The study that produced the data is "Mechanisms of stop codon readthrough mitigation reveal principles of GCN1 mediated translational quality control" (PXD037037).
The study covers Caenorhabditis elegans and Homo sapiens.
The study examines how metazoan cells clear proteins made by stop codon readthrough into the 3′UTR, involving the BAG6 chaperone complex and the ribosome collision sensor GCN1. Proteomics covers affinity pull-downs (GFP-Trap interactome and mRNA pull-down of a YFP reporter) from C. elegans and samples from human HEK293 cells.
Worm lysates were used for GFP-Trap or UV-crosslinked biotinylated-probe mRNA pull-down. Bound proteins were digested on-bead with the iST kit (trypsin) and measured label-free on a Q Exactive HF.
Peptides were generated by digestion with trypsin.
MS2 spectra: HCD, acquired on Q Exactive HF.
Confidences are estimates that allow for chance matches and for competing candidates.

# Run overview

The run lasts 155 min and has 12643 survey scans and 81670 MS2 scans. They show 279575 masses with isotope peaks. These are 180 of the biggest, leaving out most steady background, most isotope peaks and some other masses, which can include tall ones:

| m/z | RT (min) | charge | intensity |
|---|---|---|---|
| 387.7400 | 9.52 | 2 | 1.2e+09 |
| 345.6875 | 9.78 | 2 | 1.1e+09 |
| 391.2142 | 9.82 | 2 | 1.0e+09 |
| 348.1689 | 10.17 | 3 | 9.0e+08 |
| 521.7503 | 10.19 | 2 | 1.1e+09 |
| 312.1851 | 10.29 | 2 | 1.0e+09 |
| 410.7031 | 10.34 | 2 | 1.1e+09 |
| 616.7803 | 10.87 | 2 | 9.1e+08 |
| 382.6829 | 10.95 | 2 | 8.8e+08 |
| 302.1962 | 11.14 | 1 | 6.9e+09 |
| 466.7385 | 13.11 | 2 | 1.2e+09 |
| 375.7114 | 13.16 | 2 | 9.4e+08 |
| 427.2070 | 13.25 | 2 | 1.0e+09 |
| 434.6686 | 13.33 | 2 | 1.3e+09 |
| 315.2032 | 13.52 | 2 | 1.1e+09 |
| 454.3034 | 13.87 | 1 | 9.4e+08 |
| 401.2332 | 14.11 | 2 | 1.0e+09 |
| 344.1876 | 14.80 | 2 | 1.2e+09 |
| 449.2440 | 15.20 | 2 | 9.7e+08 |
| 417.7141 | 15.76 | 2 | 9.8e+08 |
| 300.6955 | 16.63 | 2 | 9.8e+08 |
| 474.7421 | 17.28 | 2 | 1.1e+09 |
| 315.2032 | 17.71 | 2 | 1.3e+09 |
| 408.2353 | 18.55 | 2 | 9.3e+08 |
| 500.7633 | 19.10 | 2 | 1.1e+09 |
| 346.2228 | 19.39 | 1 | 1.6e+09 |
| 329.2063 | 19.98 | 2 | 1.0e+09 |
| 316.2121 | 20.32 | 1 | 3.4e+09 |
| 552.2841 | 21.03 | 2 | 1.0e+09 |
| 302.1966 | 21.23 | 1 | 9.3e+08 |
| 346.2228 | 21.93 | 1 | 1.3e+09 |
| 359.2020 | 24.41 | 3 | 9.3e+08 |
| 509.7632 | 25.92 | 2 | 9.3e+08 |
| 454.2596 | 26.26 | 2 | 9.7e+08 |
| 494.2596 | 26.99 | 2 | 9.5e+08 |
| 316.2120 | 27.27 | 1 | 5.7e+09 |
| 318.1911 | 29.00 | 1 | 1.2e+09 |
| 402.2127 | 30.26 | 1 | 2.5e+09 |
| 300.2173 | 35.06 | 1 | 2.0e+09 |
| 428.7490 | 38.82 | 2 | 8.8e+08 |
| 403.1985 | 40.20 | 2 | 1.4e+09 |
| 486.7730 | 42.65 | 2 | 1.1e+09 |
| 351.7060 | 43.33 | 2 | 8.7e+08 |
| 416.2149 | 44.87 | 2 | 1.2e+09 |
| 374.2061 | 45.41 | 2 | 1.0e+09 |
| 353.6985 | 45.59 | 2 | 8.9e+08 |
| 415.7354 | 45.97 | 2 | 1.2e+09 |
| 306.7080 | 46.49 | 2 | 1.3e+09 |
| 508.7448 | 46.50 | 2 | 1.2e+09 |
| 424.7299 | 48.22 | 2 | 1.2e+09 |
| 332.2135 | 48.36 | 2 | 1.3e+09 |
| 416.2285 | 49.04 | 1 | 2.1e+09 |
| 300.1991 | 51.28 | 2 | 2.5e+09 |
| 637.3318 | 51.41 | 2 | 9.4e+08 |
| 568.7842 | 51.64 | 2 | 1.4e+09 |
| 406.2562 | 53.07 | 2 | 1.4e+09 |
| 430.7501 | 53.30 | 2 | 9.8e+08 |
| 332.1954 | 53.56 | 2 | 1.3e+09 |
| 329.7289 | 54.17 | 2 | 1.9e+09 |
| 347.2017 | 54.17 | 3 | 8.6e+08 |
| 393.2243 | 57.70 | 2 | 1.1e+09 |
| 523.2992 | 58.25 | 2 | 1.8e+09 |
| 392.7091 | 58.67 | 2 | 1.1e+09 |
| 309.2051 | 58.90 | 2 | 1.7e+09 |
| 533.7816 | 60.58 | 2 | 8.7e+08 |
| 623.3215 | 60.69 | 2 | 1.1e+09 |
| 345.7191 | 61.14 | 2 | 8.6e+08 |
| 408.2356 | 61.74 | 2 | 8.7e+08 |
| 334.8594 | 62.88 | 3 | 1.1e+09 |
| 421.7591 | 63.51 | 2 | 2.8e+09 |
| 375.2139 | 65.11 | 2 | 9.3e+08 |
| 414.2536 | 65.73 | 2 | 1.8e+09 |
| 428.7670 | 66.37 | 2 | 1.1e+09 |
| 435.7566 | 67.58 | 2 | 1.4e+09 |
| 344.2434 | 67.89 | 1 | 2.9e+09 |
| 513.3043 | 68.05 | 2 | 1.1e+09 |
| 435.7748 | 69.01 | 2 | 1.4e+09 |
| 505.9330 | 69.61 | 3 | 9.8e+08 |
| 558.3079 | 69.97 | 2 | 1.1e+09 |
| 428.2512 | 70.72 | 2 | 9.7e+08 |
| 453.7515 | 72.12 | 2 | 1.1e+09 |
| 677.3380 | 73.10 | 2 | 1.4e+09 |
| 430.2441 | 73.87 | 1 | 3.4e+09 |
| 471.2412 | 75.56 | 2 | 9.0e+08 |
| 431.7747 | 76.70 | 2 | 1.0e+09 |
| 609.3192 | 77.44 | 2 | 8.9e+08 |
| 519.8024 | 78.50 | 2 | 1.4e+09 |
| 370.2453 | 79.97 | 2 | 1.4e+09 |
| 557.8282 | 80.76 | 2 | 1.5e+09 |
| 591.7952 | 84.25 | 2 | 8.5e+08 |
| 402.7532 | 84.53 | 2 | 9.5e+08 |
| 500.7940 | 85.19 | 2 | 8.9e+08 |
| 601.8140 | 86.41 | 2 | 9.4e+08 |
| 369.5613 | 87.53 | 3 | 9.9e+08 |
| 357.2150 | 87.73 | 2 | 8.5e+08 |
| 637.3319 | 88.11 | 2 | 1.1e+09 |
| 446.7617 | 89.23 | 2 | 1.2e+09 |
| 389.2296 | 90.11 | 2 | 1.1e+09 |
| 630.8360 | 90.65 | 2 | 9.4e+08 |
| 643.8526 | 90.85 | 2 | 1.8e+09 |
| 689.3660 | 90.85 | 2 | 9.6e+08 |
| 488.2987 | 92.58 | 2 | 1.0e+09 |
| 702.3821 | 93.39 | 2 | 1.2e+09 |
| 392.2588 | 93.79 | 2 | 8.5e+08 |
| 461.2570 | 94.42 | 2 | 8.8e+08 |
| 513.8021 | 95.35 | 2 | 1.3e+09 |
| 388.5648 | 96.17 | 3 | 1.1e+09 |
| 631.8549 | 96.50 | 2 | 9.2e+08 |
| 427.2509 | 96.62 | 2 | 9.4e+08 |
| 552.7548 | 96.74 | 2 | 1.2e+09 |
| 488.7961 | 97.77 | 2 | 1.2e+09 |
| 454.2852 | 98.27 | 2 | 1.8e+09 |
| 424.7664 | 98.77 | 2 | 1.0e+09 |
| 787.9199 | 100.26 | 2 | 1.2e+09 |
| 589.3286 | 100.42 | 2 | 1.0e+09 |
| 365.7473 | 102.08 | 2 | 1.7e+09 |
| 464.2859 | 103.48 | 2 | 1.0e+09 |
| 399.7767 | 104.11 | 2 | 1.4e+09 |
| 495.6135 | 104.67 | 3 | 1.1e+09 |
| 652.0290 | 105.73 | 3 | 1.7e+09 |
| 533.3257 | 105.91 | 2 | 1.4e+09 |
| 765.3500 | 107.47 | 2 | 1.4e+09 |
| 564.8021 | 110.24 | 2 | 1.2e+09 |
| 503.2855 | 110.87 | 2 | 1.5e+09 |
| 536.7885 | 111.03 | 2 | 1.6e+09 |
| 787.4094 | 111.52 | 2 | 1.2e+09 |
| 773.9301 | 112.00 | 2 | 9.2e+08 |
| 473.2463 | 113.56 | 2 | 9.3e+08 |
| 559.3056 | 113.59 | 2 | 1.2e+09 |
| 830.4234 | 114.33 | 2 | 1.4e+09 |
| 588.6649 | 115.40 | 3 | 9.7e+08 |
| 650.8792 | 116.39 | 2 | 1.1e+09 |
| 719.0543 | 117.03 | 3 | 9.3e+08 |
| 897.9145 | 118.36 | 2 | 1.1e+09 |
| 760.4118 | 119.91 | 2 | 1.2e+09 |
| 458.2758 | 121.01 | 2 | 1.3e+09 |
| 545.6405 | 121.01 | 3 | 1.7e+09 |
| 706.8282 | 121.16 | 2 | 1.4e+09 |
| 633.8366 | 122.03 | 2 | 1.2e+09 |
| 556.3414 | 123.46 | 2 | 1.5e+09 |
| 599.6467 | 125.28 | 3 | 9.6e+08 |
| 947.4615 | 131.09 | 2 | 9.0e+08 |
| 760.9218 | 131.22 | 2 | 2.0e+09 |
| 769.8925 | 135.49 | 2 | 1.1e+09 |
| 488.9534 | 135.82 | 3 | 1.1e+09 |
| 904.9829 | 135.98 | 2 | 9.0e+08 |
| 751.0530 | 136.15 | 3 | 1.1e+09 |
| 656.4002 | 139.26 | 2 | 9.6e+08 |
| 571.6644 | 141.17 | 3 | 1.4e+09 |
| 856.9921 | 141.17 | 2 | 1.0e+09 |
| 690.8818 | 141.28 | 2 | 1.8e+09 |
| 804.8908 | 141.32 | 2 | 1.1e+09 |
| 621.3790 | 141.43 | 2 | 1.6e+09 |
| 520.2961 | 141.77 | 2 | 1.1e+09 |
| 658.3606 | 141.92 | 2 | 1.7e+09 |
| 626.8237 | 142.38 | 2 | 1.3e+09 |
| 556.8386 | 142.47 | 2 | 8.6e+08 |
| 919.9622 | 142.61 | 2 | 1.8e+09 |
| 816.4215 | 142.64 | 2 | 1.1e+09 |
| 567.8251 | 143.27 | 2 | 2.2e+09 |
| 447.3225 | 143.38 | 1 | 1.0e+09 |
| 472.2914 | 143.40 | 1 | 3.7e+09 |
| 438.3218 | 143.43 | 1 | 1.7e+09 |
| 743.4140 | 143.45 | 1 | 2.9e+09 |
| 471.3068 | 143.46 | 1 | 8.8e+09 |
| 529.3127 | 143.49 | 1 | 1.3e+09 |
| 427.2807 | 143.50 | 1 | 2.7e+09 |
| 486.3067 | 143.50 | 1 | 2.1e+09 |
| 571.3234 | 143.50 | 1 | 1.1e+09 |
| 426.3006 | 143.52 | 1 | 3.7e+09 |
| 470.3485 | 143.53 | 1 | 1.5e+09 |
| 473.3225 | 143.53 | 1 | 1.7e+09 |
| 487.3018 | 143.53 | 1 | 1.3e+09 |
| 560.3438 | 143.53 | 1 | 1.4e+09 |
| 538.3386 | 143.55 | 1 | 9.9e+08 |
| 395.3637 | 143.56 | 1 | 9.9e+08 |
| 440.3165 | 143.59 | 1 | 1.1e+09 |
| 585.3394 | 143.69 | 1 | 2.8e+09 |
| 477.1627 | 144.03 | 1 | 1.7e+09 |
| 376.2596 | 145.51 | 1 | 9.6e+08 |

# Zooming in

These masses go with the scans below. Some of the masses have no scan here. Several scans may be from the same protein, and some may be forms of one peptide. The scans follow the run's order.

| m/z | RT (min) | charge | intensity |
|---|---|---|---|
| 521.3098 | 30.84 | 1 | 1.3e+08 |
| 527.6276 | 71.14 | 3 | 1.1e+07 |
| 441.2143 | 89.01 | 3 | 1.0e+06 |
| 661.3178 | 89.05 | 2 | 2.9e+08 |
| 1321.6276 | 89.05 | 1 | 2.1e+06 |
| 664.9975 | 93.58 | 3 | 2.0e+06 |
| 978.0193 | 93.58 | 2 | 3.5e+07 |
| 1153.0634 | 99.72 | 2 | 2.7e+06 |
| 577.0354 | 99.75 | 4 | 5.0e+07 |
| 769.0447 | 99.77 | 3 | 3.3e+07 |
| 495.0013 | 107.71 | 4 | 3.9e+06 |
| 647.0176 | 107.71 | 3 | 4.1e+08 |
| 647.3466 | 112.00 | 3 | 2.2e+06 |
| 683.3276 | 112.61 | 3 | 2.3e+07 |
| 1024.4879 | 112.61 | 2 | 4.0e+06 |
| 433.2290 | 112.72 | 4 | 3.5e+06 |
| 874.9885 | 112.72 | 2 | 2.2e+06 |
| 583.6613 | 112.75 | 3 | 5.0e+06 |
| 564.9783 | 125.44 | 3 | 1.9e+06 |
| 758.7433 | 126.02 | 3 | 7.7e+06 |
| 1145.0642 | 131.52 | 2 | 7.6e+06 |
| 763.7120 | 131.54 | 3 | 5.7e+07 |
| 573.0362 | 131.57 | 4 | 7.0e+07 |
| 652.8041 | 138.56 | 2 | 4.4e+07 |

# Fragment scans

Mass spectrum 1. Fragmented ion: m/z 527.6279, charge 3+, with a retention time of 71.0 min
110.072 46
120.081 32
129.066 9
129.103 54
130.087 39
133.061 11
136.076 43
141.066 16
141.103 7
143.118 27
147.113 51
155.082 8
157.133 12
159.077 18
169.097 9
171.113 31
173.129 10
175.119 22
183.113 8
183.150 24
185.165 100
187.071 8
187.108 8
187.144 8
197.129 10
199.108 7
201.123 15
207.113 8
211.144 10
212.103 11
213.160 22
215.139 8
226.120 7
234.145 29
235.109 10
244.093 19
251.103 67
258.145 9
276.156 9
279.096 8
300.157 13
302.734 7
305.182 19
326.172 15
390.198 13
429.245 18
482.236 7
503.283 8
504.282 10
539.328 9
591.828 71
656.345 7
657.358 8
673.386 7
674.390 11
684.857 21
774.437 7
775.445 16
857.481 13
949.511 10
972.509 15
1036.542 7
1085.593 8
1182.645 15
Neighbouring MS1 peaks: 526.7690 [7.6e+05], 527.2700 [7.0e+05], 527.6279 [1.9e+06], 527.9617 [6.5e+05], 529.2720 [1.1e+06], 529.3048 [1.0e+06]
Peak annotations:
y(1) 147.113
y(2) 234.145
y(3) 305.182
y(8) 857.481
y(8)(2+) 429.245
y(9) 972.509
y(10) 1085.593
y(11) 1182.645
y(11)(2+) 591.828
y(12)(2+) 656.345
y(13)(2+) 684.857
b(2) 213.160
y(1)-H2O 129.103
y(1)-NH3 130.087
y(4)-NH3(2+) 201.123
a(2) 185.165
internal-IGE 300.157
internal-PID 326.172
Putative peptide: VIGEPIDERGPIASK
Assignment confidence: confident
Protein: ATP synthase subunit beta, mitochondrial (atp-2, P46561)

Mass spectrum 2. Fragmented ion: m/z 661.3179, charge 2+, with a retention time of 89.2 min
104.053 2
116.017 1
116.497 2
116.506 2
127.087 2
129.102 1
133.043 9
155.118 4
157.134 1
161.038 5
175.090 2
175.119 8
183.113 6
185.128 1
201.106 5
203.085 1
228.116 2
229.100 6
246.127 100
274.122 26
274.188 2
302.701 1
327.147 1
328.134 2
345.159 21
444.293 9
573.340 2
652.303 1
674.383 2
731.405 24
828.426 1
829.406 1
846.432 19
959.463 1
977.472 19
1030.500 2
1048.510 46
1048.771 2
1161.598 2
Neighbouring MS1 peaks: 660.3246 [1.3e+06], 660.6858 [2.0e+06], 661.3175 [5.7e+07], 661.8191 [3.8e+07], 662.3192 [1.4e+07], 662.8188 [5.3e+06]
Peak annotations:
y(1) 175.119
y(2) 274.188
y(4) 444.293
y(5) 573.340
y(6) 674.383
y(7) 731.405
y(8) 846.432
y(9) 977.472
y(10) 1048.510
y(11) 1161.598
b(2) 274.122
b(3) 345.159
y(8)-H2O 828.426
y(8)-NH3 829.406
y(9)-H2O 959.463
y(10)-H2O 1030.500
b(3)-H2O 327.147
a(1) 133.043
a(2) 246.127
internal-IA-CO 157.134
internal-AM-CO 175.090
internal-IA 185.128
internal-AM 203.085
Imm-M 104.053
Putative peptide: C[Carbamidomethyl]IAMDGTEGLVR
Assignment confidence: confident
Protein: ATP synthase subunit beta, mitochondrial (atp-2, P46561)

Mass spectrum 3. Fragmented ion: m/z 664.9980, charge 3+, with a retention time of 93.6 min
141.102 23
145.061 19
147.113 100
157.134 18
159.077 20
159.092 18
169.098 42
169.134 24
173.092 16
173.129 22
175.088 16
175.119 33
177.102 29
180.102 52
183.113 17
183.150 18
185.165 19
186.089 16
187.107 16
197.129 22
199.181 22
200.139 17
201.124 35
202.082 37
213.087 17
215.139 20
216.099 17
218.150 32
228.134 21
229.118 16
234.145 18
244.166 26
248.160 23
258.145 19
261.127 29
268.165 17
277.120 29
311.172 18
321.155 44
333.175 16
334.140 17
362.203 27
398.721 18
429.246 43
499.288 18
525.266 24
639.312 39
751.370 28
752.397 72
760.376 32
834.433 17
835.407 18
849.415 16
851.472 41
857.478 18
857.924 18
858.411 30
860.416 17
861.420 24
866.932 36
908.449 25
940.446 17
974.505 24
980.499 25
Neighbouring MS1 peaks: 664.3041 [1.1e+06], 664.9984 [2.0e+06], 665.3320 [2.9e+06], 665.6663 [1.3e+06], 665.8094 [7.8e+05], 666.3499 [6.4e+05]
Peak annotations:
y(1) 147.113
y(2) 234.145
y(8) 857.478
y(8)(2+) 429.246
y(14)(2+) 760.376
y(16)(2+) 866.932
y(17)(2+) 940.446
b(2) 261.127
y(4)-NH3(2+) 201.124
y(14)-H2O(2+) 751.370
y(16)-H2O(2+) 857.924
y(16)-NH3(2+) 858.411
y(17)-CH4SO(2+) 908.449
b(2)-CH4SO 197.129
b(3)-CH4SO 311.172
internal-GPI 268.165
Putative peptide: IM[Oxidation]NVIGEPIDERGPIASK with a calcium ion in place of two protons (+37.947 Da) (unlocalised)
Assignment confidence: doubtful
Protein: ATP synthase subunit beta, mitochondrial (atp-2, P46561), if the peptide is right

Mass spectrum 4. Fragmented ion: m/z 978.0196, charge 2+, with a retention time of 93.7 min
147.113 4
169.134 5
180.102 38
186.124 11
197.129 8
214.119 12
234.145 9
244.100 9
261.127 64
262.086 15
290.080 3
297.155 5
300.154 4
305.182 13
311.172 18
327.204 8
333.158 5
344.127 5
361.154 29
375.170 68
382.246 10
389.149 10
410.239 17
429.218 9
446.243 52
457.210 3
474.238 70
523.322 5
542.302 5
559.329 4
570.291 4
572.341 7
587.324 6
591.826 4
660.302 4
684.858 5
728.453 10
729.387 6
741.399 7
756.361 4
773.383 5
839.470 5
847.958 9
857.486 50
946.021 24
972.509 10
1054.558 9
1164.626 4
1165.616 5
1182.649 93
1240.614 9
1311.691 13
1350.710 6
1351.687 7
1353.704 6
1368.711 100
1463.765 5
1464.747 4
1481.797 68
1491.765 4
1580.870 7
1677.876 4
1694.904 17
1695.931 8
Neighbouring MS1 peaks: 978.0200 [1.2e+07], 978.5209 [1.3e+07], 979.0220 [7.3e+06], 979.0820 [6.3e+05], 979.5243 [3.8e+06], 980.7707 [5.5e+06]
Against scan 1, the neutral mass is about 374.16 Da heavier. Shared peaks include that scan's y(1), y(2), y(3), y(8), y(9), y(11), y(11)(2+) and y(13)(2+). Moved by the same mass: that scan's b(2) to 587.324 (b(5) here).
Peak annotations:
y(1) 147.113
y(2) 234.145
y(3) 305.182
y(6) 572.341
y(8) 857.486
y(9) 972.509
y(11) 1182.649
y(11)(2+) 591.826
y(12) 1311.691
y(13) 1368.711
y(13)(2+) 684.858
y(14) 1481.797
y(14)(2+) 741.399
y(15) 1580.870
y(16) 1694.904
y(16)(2+) 847.958
b(2) 261.127
b(3) 375.170
b(4) 474.238
b(5) 587.324
b(7) 773.383
y(8)-H2O 839.470
y(11)-H2O 1164.626
y(11)-NH3 1165.616
y(13)-H2O 1350.710
y(13)-NH3 1351.687
y(16)-NH3 1677.876
b(2)-CH4SO 197.129
b(3)-CH4SO 311.172
b(4)-CH4SO 410.239
b(4)-NH3 457.210
b(5)-CH4SO 523.322
b(5)-NH3 570.291
b(7)-NH3 756.361
a(4) 446.243
a(5) 559.329
prec-CH4SO(2+) 946.021
internal-NV-CO 186.124
internal-NV 214.119
internal-M[Oxidation]N 262.086
internal-IGE 300.154
internal-NVI 327.204
internal-M[Oxidation]NV 361.154
Putative peptide: IM[Oxidation]NVIGEPIDERGPIASK
Assignment confidence: confident
Protein: ATP synthase subunit beta, mitochondrial (atp-2, P46561)

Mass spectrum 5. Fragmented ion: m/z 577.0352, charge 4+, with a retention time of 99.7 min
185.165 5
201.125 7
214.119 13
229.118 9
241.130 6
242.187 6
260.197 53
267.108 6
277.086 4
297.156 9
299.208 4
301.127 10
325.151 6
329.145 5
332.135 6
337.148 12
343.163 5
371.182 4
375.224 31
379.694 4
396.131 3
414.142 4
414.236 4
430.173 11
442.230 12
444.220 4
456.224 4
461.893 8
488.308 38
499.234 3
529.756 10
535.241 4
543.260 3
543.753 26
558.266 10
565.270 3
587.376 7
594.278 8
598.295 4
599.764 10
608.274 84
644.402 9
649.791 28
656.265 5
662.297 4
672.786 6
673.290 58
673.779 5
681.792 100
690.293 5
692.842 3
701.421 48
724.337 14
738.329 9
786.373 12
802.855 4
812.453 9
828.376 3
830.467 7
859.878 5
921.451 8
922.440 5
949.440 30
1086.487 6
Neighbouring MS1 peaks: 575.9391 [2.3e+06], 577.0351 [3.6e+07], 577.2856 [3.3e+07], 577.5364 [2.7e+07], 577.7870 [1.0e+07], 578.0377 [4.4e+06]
Peak annotations:
y(2) 260.197
y(3) 375.224
y(4) 488.308
y(5) 587.376
y(6) 644.402
y(7) 701.421
y(8) 830.467
b(4) 444.220
b(5) 558.266
b(6) 673.290
b(6)(2+) 337.148
b(7) 786.373
b(8) 949.440
b(9) 1086.487
b(9)(2+) 543.753
b(10)(2+) 608.274
b(11)(2+) 681.792
b(12)(2+) 738.329
b(13)(2+) 802.855
b(15)(2+) 859.878
y(2)-H2O 242.187
y(8)-H2O 812.453
y(16)-H2O(2+) 922.440
b(2)-NH3 241.130
b(6)-NH3 656.265
b(9)-NH3(2+) 535.241
b(10)-NH3(2+) 599.764
b(11)-H2O(2+) 672.786
internal-DL-CO 201.125
internal-GGV 214.119
internal-DL 229.118
internal-HE 267.108
internal-EM[Oxidation] 277.086
internal-NDL 343.163
internal-HEM[Oxidation]-H2O 396.131
internal-HEM[Oxidation] 414.142
internal-YHE 430.173
internal-LYHE 543.260
Putative peptide: TREGNDLYHEM[Oxidation]IEGGVIDLK
Assignment confidence: confident
Protein: ATP synthase subunit beta, mitochondrial (atp-2, P46561)

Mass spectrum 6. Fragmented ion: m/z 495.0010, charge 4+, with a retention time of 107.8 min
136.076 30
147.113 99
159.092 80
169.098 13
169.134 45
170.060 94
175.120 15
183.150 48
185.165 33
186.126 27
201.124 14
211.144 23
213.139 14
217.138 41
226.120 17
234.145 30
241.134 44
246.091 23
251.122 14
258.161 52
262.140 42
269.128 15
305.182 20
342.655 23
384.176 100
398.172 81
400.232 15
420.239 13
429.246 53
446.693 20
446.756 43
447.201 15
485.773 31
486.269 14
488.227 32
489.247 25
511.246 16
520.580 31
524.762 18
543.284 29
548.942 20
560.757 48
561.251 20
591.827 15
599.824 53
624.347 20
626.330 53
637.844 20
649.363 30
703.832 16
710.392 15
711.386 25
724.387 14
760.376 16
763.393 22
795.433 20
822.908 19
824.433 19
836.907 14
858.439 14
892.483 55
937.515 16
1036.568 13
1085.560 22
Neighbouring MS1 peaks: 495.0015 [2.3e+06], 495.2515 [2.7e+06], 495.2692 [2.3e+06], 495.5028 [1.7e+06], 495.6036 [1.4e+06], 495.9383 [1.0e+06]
Peak annotations:
y(1) 147.113
y(2) 234.145
y(3) 305.182
y(5)(2+) 258.161
y(8)(2+) 429.246
y(11)(2+) 591.827
y(13)(2+) 703.832
y(14)(2+) 760.376
b(15)(2+) 836.907
y(4)-NH3(2+) 201.124
y(8)-H2O(2+) 420.239
a(2) 217.138
Putative peptide: IMNVIGEPIDERGPIASK + a calcium ion in place of two protons (+37.947 Da) (site open)
Assignment confidence: tentative
Protein: ATP synthase subunit beta, mitochondrial (atp-2, P46561), if the peptide is right

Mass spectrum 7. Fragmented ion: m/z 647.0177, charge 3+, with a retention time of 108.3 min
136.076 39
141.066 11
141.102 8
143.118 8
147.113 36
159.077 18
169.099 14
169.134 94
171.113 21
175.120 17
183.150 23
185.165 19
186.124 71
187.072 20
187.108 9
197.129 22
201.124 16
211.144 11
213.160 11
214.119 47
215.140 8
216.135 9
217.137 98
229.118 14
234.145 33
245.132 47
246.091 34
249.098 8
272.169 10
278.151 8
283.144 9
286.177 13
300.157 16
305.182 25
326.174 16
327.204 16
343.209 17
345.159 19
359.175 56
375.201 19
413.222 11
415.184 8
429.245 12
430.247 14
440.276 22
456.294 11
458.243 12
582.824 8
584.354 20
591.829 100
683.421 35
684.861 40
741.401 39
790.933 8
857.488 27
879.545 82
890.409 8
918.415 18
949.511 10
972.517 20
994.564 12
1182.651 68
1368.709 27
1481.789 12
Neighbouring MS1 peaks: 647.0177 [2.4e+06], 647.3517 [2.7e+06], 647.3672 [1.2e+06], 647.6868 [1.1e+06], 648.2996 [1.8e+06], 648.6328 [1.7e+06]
Relative to scan 4, the neutral mass is about 15.99 Da lighter. Shared peaks include scan 4's y(8), y(9), y(11), y(11)(2+), y(13), y(13)(2+), y(14) and y(14)(2+). Moved by the same mass: that scan's b(2) to 245.132, b(3) to 359.175, b(4) to 458.243.
Peak annotations:
y(1) 147.113
y(2) 234.145
y(3) 305.182
y(8) 857.488
y(8)(2+) 429.245
y(9) 972.517
y(11) 1182.651
y(11)(2+) 591.829
y(13) 1368.709
y(13)(2+) 684.861
y(14) 1481.789
y(14)(2+) 741.401
y(15)(2+) 790.933
b(2) 245.132
b(3) 359.175
b(4) 458.243
y(2)-H2O 216.135
y(4)-NH3(2+) 201.124
y(11)-H2O(2+) 582.824
b(9)-H2O 949.511
a(2) 217.137
a(4) 430.247
internal-AS-H2O 141.066
internal-IG-CO 143.118
internal-AS 159.077
internal-IG 171.113
internal-PI-CO 183.150
internal-VI-CO 185.165
internal-NV-CO 186.124
internal-GE 187.072
internal-PI 211.144
internal-VI 213.160
internal-NV 214.119
internal-ID 229.118
internal-MN 246.091
internal-IGE 300.157
internal-PID 326.174
internal-NVI 327.204
internal-MNV 345.159
Putative peptide: IMNVIGEPIDERGPIASK
Assignment confidence: confident
Protein: ATP synthase subunit beta, mitochondrial (atp-2, P46561)

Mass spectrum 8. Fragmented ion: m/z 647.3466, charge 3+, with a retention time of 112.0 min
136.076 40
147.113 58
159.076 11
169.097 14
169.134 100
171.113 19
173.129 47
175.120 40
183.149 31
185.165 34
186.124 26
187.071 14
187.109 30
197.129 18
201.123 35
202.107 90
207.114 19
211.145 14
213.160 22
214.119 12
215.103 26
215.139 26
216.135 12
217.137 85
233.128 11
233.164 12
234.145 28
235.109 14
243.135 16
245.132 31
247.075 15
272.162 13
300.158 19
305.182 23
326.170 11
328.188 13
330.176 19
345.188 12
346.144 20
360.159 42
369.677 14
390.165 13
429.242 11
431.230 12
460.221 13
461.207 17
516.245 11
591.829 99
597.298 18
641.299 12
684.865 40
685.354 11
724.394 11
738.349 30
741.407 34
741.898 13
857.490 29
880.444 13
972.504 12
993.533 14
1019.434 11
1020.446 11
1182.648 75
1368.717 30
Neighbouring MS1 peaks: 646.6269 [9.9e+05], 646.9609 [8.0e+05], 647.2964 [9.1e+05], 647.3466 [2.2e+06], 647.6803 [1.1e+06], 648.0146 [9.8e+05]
Compared with scan 7, the neutral mass is about 0.99 Da heavier. Recurring here: that scan's y(8), y(8)(2+), y(9), y(11), y(11)(2+), y(13), y(13)(2+) and y(14)(2+). Moved by the same mass: scan 7's b(3) to 360.159.
Peak annotations:
y(1) 147.113
y(2) 234.145
y(3) 305.182
y(8) 857.490
y(8)(2+) 429.242
y(9) 972.504
y(11) 1182.648
y(11)(2+) 591.829
y(13) 1368.717
y(13)(2+) 684.865
y(14)(2+) 741.407
b(2) 245.132
b(3) 360.159
y(2)-H2O 216.135
y(4)-NH3(2+) 201.123
a(2) 217.137
internal-IAS 272.162
internal-IGE 300.158
internal-PID 326.170
internal-N[Deamidated]VI 328.188
internal-MN[Deamidated]V 346.144
Putative peptide: IMN[Deamidated]VIGEPIDERGPIASK
Assignment confidence: confident
Protein: ATP synthase subunit beta, mitochondrial (atp-2, P46561)

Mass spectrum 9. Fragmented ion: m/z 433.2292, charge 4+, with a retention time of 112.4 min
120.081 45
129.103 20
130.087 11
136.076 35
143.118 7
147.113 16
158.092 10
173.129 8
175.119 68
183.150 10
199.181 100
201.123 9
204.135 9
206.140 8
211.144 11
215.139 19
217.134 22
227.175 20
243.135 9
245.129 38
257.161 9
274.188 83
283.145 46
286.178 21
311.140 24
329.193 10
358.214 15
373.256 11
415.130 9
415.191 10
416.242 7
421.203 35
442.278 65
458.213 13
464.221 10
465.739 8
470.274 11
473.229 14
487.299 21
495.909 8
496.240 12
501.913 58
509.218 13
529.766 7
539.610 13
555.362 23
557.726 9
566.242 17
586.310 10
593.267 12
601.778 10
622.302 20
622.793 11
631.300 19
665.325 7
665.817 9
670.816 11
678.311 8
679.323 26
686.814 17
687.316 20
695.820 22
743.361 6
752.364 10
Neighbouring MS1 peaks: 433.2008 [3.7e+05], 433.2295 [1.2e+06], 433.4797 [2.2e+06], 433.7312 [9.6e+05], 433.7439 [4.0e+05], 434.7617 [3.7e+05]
Peak annotations:
y(1) 175.119
y(2) 274.188
y(3) 373.256
y(4) 487.299
y(11)(2+) 631.300
y(11)(3+) 421.203
y(12)(2+) 695.820
y(12)(3+) 464.221
y(13)(2+) 752.364
y(13)(3+) 501.913
y(14)(3+) 539.610
b(2) 227.175
b(11)(2+) 622.302
b(12)(2+) 679.323
y(1)-NH3 158.092
y(2)-NH3 257.161
y(4)-NH3 470.274
y(11)-NH3(2+) 622.793
y(12)-H2O(2+) 686.814
y(12)-NH3(2+) 687.316
y(13)-H2O(2+) 743.361
b(12)-NH3(2+) 670.816
a(2) 199.181
internal-LE-CO 215.139
internal-LE 243.135
Putative peptide: LILEVSQHLGDNVVR with a calcium ion in place of two protons (+37.947 Da); the site is not settled
Assignment confidence: fairly confident
Protein: ATP synthase subunit beta, mitochondrial (atp-2, P46561)

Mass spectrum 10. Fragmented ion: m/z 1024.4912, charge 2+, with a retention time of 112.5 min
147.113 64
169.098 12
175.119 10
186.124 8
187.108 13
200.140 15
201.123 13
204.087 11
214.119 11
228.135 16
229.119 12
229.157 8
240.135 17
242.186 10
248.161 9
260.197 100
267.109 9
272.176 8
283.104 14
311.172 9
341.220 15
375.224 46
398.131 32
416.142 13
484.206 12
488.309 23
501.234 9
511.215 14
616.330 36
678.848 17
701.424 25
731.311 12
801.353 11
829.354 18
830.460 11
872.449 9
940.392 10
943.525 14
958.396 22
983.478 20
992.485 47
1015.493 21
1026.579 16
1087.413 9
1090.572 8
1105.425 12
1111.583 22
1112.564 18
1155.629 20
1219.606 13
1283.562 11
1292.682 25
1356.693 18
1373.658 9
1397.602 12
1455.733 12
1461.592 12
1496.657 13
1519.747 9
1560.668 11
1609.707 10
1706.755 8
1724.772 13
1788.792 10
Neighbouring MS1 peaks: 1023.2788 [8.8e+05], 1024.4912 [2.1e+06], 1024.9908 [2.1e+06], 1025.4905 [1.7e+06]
Relative to scan 5, this peptide measures about 257.14 Da lighter. Recurring here: scan 5's y(2), y(3), y(4), y(7) and y(8). Shifted by that mass, divided by the ion's charge: that scan's b(6) to 416.142 (b(4) here), b(9) to 829.354 (b(7) here), b(15)(2+) to 731.311 (b(13)(2+) here).
Peak annotations:
y(1) 147.113
y(2) 260.197
y(3) 375.224
y(4) 488.309
y(7) 701.424
y(8) 830.460
y(10) 1090.572
y(11) 1219.606
y(12) 1356.693
y(12)(2+) 678.848
y(13) 1519.747
b(4) 416.142
b(7) 829.354
b(8) 958.396
b(9) 1105.425
b(13) 1461.592
b(13)(2+) 731.311
b(14) 1560.668
b(16) 1788.792
y(2)-H2O 242.186
y(10)-CH4SO 1026.579
y(11)-CH4SO 1155.629
y(12)-CH4SO 1292.682
b(3)-H2O 283.104
b(4)-H2O 398.131
b(5)-H2O 511.215
b(8)-H2O 940.392
b(9)-H2O 1087.413
b(11)-CH4SO 1283.562
b(13)-CH4SO 1397.602
b(16)-CH4SO 1724.772
a(7) 801.353
prec-CH4SO(2+) 992.485
prec-H2O(2+) 1015.493
internal-DL-CO 201.123
internal-GGV 214.119
internal-DL 229.119
internal-HE 267.109
Putative peptide: EGNDLYHEM[Oxidation]IEGGVIDLK
Assignment confidence: confident
Protein: ATP synthase subunit beta, mitochondrial (atp-2, P46561)

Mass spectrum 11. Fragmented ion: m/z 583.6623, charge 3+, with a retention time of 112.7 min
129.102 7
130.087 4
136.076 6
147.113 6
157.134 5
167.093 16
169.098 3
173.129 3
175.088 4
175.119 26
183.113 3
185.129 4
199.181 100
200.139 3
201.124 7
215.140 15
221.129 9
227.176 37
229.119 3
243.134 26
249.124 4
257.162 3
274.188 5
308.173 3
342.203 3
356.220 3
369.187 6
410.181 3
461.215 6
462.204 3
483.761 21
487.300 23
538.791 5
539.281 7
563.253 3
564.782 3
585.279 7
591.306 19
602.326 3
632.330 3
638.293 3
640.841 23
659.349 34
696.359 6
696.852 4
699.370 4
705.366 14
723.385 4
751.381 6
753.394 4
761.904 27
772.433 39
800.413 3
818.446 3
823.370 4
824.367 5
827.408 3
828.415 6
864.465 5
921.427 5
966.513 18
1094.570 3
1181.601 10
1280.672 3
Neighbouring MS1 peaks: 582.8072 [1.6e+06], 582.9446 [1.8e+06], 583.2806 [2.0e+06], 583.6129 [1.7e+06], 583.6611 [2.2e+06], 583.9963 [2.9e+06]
Against scan 9, this peptide measures about 19.08 Da heavier. Shared peaks include that scan's b(2), y(1), y(2) and y(4). Moved by the same mass, divided by the ion's charge: that scan's y(11)(2+) to 640.841, y(12)(2+) to 705.366, y(13)(2+) to 761.904.
Peak annotations:
y(1) 175.119
y(2) 274.188
y(4) 487.300
y(5) 602.326
y(6) 659.349
y(7) 772.433
y(8) 966.513
y(8)(2+) 483.761
y(9) 1094.570
y(10) 1181.601
y(10)(2+) 591.306
y(11) 1280.672
y(11)(2+) 640.841
y(12)(2+) 705.366
y(13)(2+) 761.904
y(14)(2+) 818.446
b(2) 227.176
y(2)-NH3 257.162
y(9)-NH3(2+) 539.281
y(11)-NH3(2+) 632.330
y(12)-H2O(2+) 696.359
y(12)-NH3(2+) 696.852
y(13)-NH3(2+) 753.394
a(2) 199.181
internal-EV-CO 201.124
internal-LE-CO 215.140
internal-EV 229.119
internal-LE 243.134
internal-H[Carbamidomethyl]L 308.173
internal-LEV 342.203
internal-ILE 356.220
internal-SQH[Carbamidomethyl] 410.181
Putative peptide: LILEVSQH[Carbamidomethyl]LGDNVVR
Assignment confidence: fairly confident
Protein: ATP synthase subunit beta, mitochondrial (atp-2, P46561)

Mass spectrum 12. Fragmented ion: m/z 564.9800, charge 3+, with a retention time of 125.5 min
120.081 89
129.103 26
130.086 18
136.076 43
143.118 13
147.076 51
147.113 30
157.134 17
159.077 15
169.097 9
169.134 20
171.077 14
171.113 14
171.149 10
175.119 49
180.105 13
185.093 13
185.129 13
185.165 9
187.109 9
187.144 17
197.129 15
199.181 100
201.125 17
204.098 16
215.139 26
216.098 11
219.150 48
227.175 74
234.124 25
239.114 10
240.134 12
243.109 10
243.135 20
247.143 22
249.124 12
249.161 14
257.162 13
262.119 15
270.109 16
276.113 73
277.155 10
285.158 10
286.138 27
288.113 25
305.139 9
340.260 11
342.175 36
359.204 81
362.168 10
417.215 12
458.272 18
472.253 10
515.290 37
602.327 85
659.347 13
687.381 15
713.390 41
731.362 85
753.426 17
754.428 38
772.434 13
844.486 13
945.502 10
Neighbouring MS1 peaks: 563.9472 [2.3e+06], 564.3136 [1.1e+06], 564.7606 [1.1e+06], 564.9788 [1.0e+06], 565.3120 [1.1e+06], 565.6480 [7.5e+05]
Compared with scan 11, this peptide measures about 56.05 Da lighter. Shared peaks include that scan's b(2), y(1), y(5), y(6) and y(7).
Peak annotations:
y(1) 175.119
y(5) 602.327
y(6) 659.347
y(7) 772.434
b(2) 227.175
b(3) 340.260
y(2)-NH3 257.162
y(7)-H2O 754.428
a(2) 199.181
internal-LGD 286.138
Putative peptide: LILEVSQ[Deamidated]HLGDNVVR
Assignment confidence: tentative
Protein: ATP synthase subunit beta, mitochondrial (atp-2, P46561), if the peptide is right

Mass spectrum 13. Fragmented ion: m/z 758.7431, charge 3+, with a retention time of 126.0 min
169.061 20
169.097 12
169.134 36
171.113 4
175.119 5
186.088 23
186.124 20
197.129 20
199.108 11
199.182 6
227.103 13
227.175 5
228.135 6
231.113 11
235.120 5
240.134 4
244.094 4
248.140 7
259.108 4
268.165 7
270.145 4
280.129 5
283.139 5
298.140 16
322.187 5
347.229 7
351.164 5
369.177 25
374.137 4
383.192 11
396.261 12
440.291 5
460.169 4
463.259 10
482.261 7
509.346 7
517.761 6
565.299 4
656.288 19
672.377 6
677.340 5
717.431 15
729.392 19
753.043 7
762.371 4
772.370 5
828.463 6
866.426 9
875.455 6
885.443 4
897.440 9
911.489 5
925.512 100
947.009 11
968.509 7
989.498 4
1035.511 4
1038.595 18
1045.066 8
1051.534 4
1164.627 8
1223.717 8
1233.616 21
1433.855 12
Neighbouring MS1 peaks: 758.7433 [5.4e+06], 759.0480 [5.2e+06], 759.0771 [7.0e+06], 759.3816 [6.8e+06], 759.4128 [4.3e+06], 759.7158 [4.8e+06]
Peak annotations:
y(1) 175.119
y(6) 672.377
y(7) 729.392
y(8) 828.463
y(9) 925.512
y(9)(2+) 463.259
y(10) 1038.595
y(11) 1223.717
y(13) 1433.855
y(13)(2+) 717.431
y(17)(2+) 911.489
y(18)(2+) 947.009
y(20)(2+) 1045.066
b(2) 186.088
b(3) 283.139
b(2)-NH3 169.061
internal-PVA 268.165
internal-PVAD 383.192
internal-PIK[Carbamidomethyl] 396.261
internal-PIK[Carbamidomethyl]I 509.346
Putative peptide: GQPVADTGDPIK[Carbamidomethyl]IPVGPETLGR
Assignment confidence: fairly confident
Protein: ATP synthase subunit beta, mitochondrial (atp-2, P46561)

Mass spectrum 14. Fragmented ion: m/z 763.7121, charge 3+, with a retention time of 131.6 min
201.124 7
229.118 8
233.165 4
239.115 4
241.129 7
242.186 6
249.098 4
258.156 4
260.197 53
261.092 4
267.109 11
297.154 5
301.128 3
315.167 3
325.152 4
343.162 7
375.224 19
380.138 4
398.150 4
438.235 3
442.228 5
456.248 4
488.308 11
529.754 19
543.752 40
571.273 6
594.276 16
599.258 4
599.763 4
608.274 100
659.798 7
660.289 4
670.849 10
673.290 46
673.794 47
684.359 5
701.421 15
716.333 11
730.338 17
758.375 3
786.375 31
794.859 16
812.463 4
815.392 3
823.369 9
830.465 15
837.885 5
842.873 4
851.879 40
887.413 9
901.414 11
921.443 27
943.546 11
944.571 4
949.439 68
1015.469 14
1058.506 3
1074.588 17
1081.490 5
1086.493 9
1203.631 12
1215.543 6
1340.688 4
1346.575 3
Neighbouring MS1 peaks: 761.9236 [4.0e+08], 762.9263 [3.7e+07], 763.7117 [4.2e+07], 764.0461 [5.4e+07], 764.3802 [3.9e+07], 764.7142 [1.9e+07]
Relative to scan 5, this peptide measures about 16.00 Da lighter. The peaks in common include scan 5's b(9), b(9)(2+), b(10)(2+), y(2), y(3), y(4), y(7) and y(8). Moved by the same mass, divided by the ion's charge: that scan's b(11)(2+) to 673.794, b(12)(2+) to 730.338, b(13)(2+) to 794.859, b(15)(2+) to 851.879.
Peak annotations:
y(2) 260.197
y(3) 375.224
y(4) 488.308
y(7) 701.421
y(8) 830.465
y(9) 943.546
y(10) 1074.588
y(11) 1203.631
y(12) 1340.688
y(12)(2+) 670.849
b(2) 258.156
b(6) 673.290
b(7) 786.375
b(8) 949.439
b(9) 1086.493
b(9)(2+) 543.752
b(10) 1215.543
b(10)(2+) 608.274
b(11) 1346.575
b(11)(2+) 673.794
b(12)(2+) 730.338
b(13)(2+) 794.859
b(14)(2+) 823.369
b(15)(2+) 851.879
b(16)(2+) 901.414
b(18)(2+) 1015.469
y(2)-H2O 242.186
b(2)-NH3 241.129
b(10)-NH3(2+) 599.763
b(15)-H2O(2+) 842.873
a(8) 921.443
a(9) 1058.506
internal-DL-CO 201.124
internal-DL 229.118
internal-HE-CO 239.115
internal-HE-H2O 249.098
internal-EM 261.092
internal-HE 267.109
internal-YH 301.128
internal-NDL 343.162
internal-HEM-H2O 380.138
internal-HEM 398.150
Putative peptide: TREGNDLYHEMIEGGVIDLK
Assignment confidence: confident
Protein: ATP synthase subunit beta, mitochondrial (atp-2, P46561)

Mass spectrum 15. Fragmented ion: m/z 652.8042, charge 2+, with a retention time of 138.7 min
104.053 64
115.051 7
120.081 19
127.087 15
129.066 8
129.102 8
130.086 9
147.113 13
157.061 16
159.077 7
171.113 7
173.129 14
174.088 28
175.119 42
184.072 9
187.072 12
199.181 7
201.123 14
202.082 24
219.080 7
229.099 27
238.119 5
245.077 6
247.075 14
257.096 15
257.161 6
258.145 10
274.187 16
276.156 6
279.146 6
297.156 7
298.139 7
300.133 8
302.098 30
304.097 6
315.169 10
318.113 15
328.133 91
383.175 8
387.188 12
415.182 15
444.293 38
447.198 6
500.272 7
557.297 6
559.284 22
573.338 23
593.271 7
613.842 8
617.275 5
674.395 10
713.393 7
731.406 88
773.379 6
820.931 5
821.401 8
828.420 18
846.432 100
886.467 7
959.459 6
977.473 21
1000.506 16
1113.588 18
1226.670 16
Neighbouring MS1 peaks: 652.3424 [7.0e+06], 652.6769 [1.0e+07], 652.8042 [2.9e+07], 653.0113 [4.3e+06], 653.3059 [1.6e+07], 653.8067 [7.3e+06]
Relative to scan 2, this peptide measures about 17.03 Da lighter. The peaks in common include that scan's y(1), y(2), y(4), y(5), y(7), y(8) and y(9). Moved by the same mass: that scan's b(2) to 257.096, b(3) to 328.133.
Peak annotations:
y(1) 175.119
y(2) 274.187
y(4) 444.293
y(5) 573.338
y(7) 731.406
y(8) 846.432
y(9) 977.473
b(2) 257.096
b(3) 328.133
y(2)-NH3 257.161
y(7)-H2O 713.393
y(8)-H2O 828.420
y(9)-H2O 959.459
a(2) 229.099
internal-GT 159.077
internal-GL 171.113
internal-EG 187.072
internal-MD-CO 219.080
internal-MD 247.075
internal-MDG 304.097
internal-AMD 318.113
Imm-M 104.053
Putative peptide: C[Pyro-carbamidomethyl]IAMDGTEGLVR
Assignment confidence: leaning
Protein: ATP synthase subunit beta, mitochondrial (atp-2, P46561), if the peptide is right

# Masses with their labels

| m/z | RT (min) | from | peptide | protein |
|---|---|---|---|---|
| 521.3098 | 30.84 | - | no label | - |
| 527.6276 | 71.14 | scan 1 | VIGEPIDERGPIASK | atp-2 |
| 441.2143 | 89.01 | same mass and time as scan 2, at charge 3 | C[Carbamidomethyl]IAMDGTEGLVR | atp-2 |
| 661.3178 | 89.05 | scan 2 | C[Carbamidomethyl]IAMDGTEGLVR | atp-2 |
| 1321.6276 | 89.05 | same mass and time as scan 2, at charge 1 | C[Carbamidomethyl]IAMDGTEGLVR | atp-2 |
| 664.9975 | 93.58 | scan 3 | IM[Oxidation]NVIGEPIDERGPIASK with a calcium ion in place of two protons (+37.947 Da) (unlocalised) (only a guess) | atp-2, if the peptide is right |
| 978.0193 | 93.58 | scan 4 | IM[Oxidation]NVIGEPIDERGPIASK | atp-2 |
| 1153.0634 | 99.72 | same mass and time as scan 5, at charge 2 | TREGNDLYHEM[Oxidation]IEGGVIDLK | atp-2 |
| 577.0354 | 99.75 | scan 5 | TREGNDLYHEM[Oxidation]IEGGVIDLK | atp-2 |
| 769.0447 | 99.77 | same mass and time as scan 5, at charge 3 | TREGNDLYHEM[Oxidation]IEGGVIDLK | atp-2 |
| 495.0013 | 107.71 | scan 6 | IMNVIGEPIDERGPIASK + a calcium ion in place of two protons (+37.947 Da) (site open) (only a guess) | atp-2, if the peptide is right |
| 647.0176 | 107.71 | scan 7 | IMNVIGEPIDERGPIASK | atp-2 |
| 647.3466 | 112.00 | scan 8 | IMN[Deamidated]VIGEPIDERGPIASK | atp-2 |
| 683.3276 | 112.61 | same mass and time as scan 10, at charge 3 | EGNDLYHEM[Oxidation]IEGGVIDLK | atp-2 |
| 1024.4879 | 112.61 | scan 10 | EGNDLYHEM[Oxidation]IEGGVIDLK | atp-2 |
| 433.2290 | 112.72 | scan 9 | LILEVSQHLGDNVVR and a calcium ion in place of two protons (+37.947 Da), position not fixed by the fragments | atp-2 |
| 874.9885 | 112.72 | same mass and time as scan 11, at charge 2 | LILEVSQH[Carbamidomethyl]LGDNVVR | atp-2 |
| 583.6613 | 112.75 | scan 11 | LILEVSQH[Carbamidomethyl]LGDNVVR | atp-2 |
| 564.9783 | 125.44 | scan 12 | LILEVSQ[Deamidated]HLGDNVVR (uncertain) | atp-2, if the peptide is right |
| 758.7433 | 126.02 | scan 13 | GQPVADTGDPIK[Carbamidomethyl]IPVGPETLGR | atp-2 |
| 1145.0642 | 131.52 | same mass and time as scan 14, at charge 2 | TREGNDLYHEMIEGGVIDLK | atp-2 |
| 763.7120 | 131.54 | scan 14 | TREGNDLYHEMIEGGVIDLK | atp-2 |
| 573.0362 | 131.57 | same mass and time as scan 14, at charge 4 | TREGNDLYHEMIEGGVIDLK | atp-2 |
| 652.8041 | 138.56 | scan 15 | C[Pyro-carbamidomethyl]IAMDGTEGLVR (uncertain) | atp-2, if the peptide is right |

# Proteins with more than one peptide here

- Scans 1, 2, 4, 5, 7, 8, 9, 10, 11, 13 and 14: 7 peptides of ATP synthase subunit beta, mitochondrial (atp-2, P46561). These scans cover residues 104-170 and 249-268 of its 538 residues. Scans 3, 6, 12 and 15 may belong here too.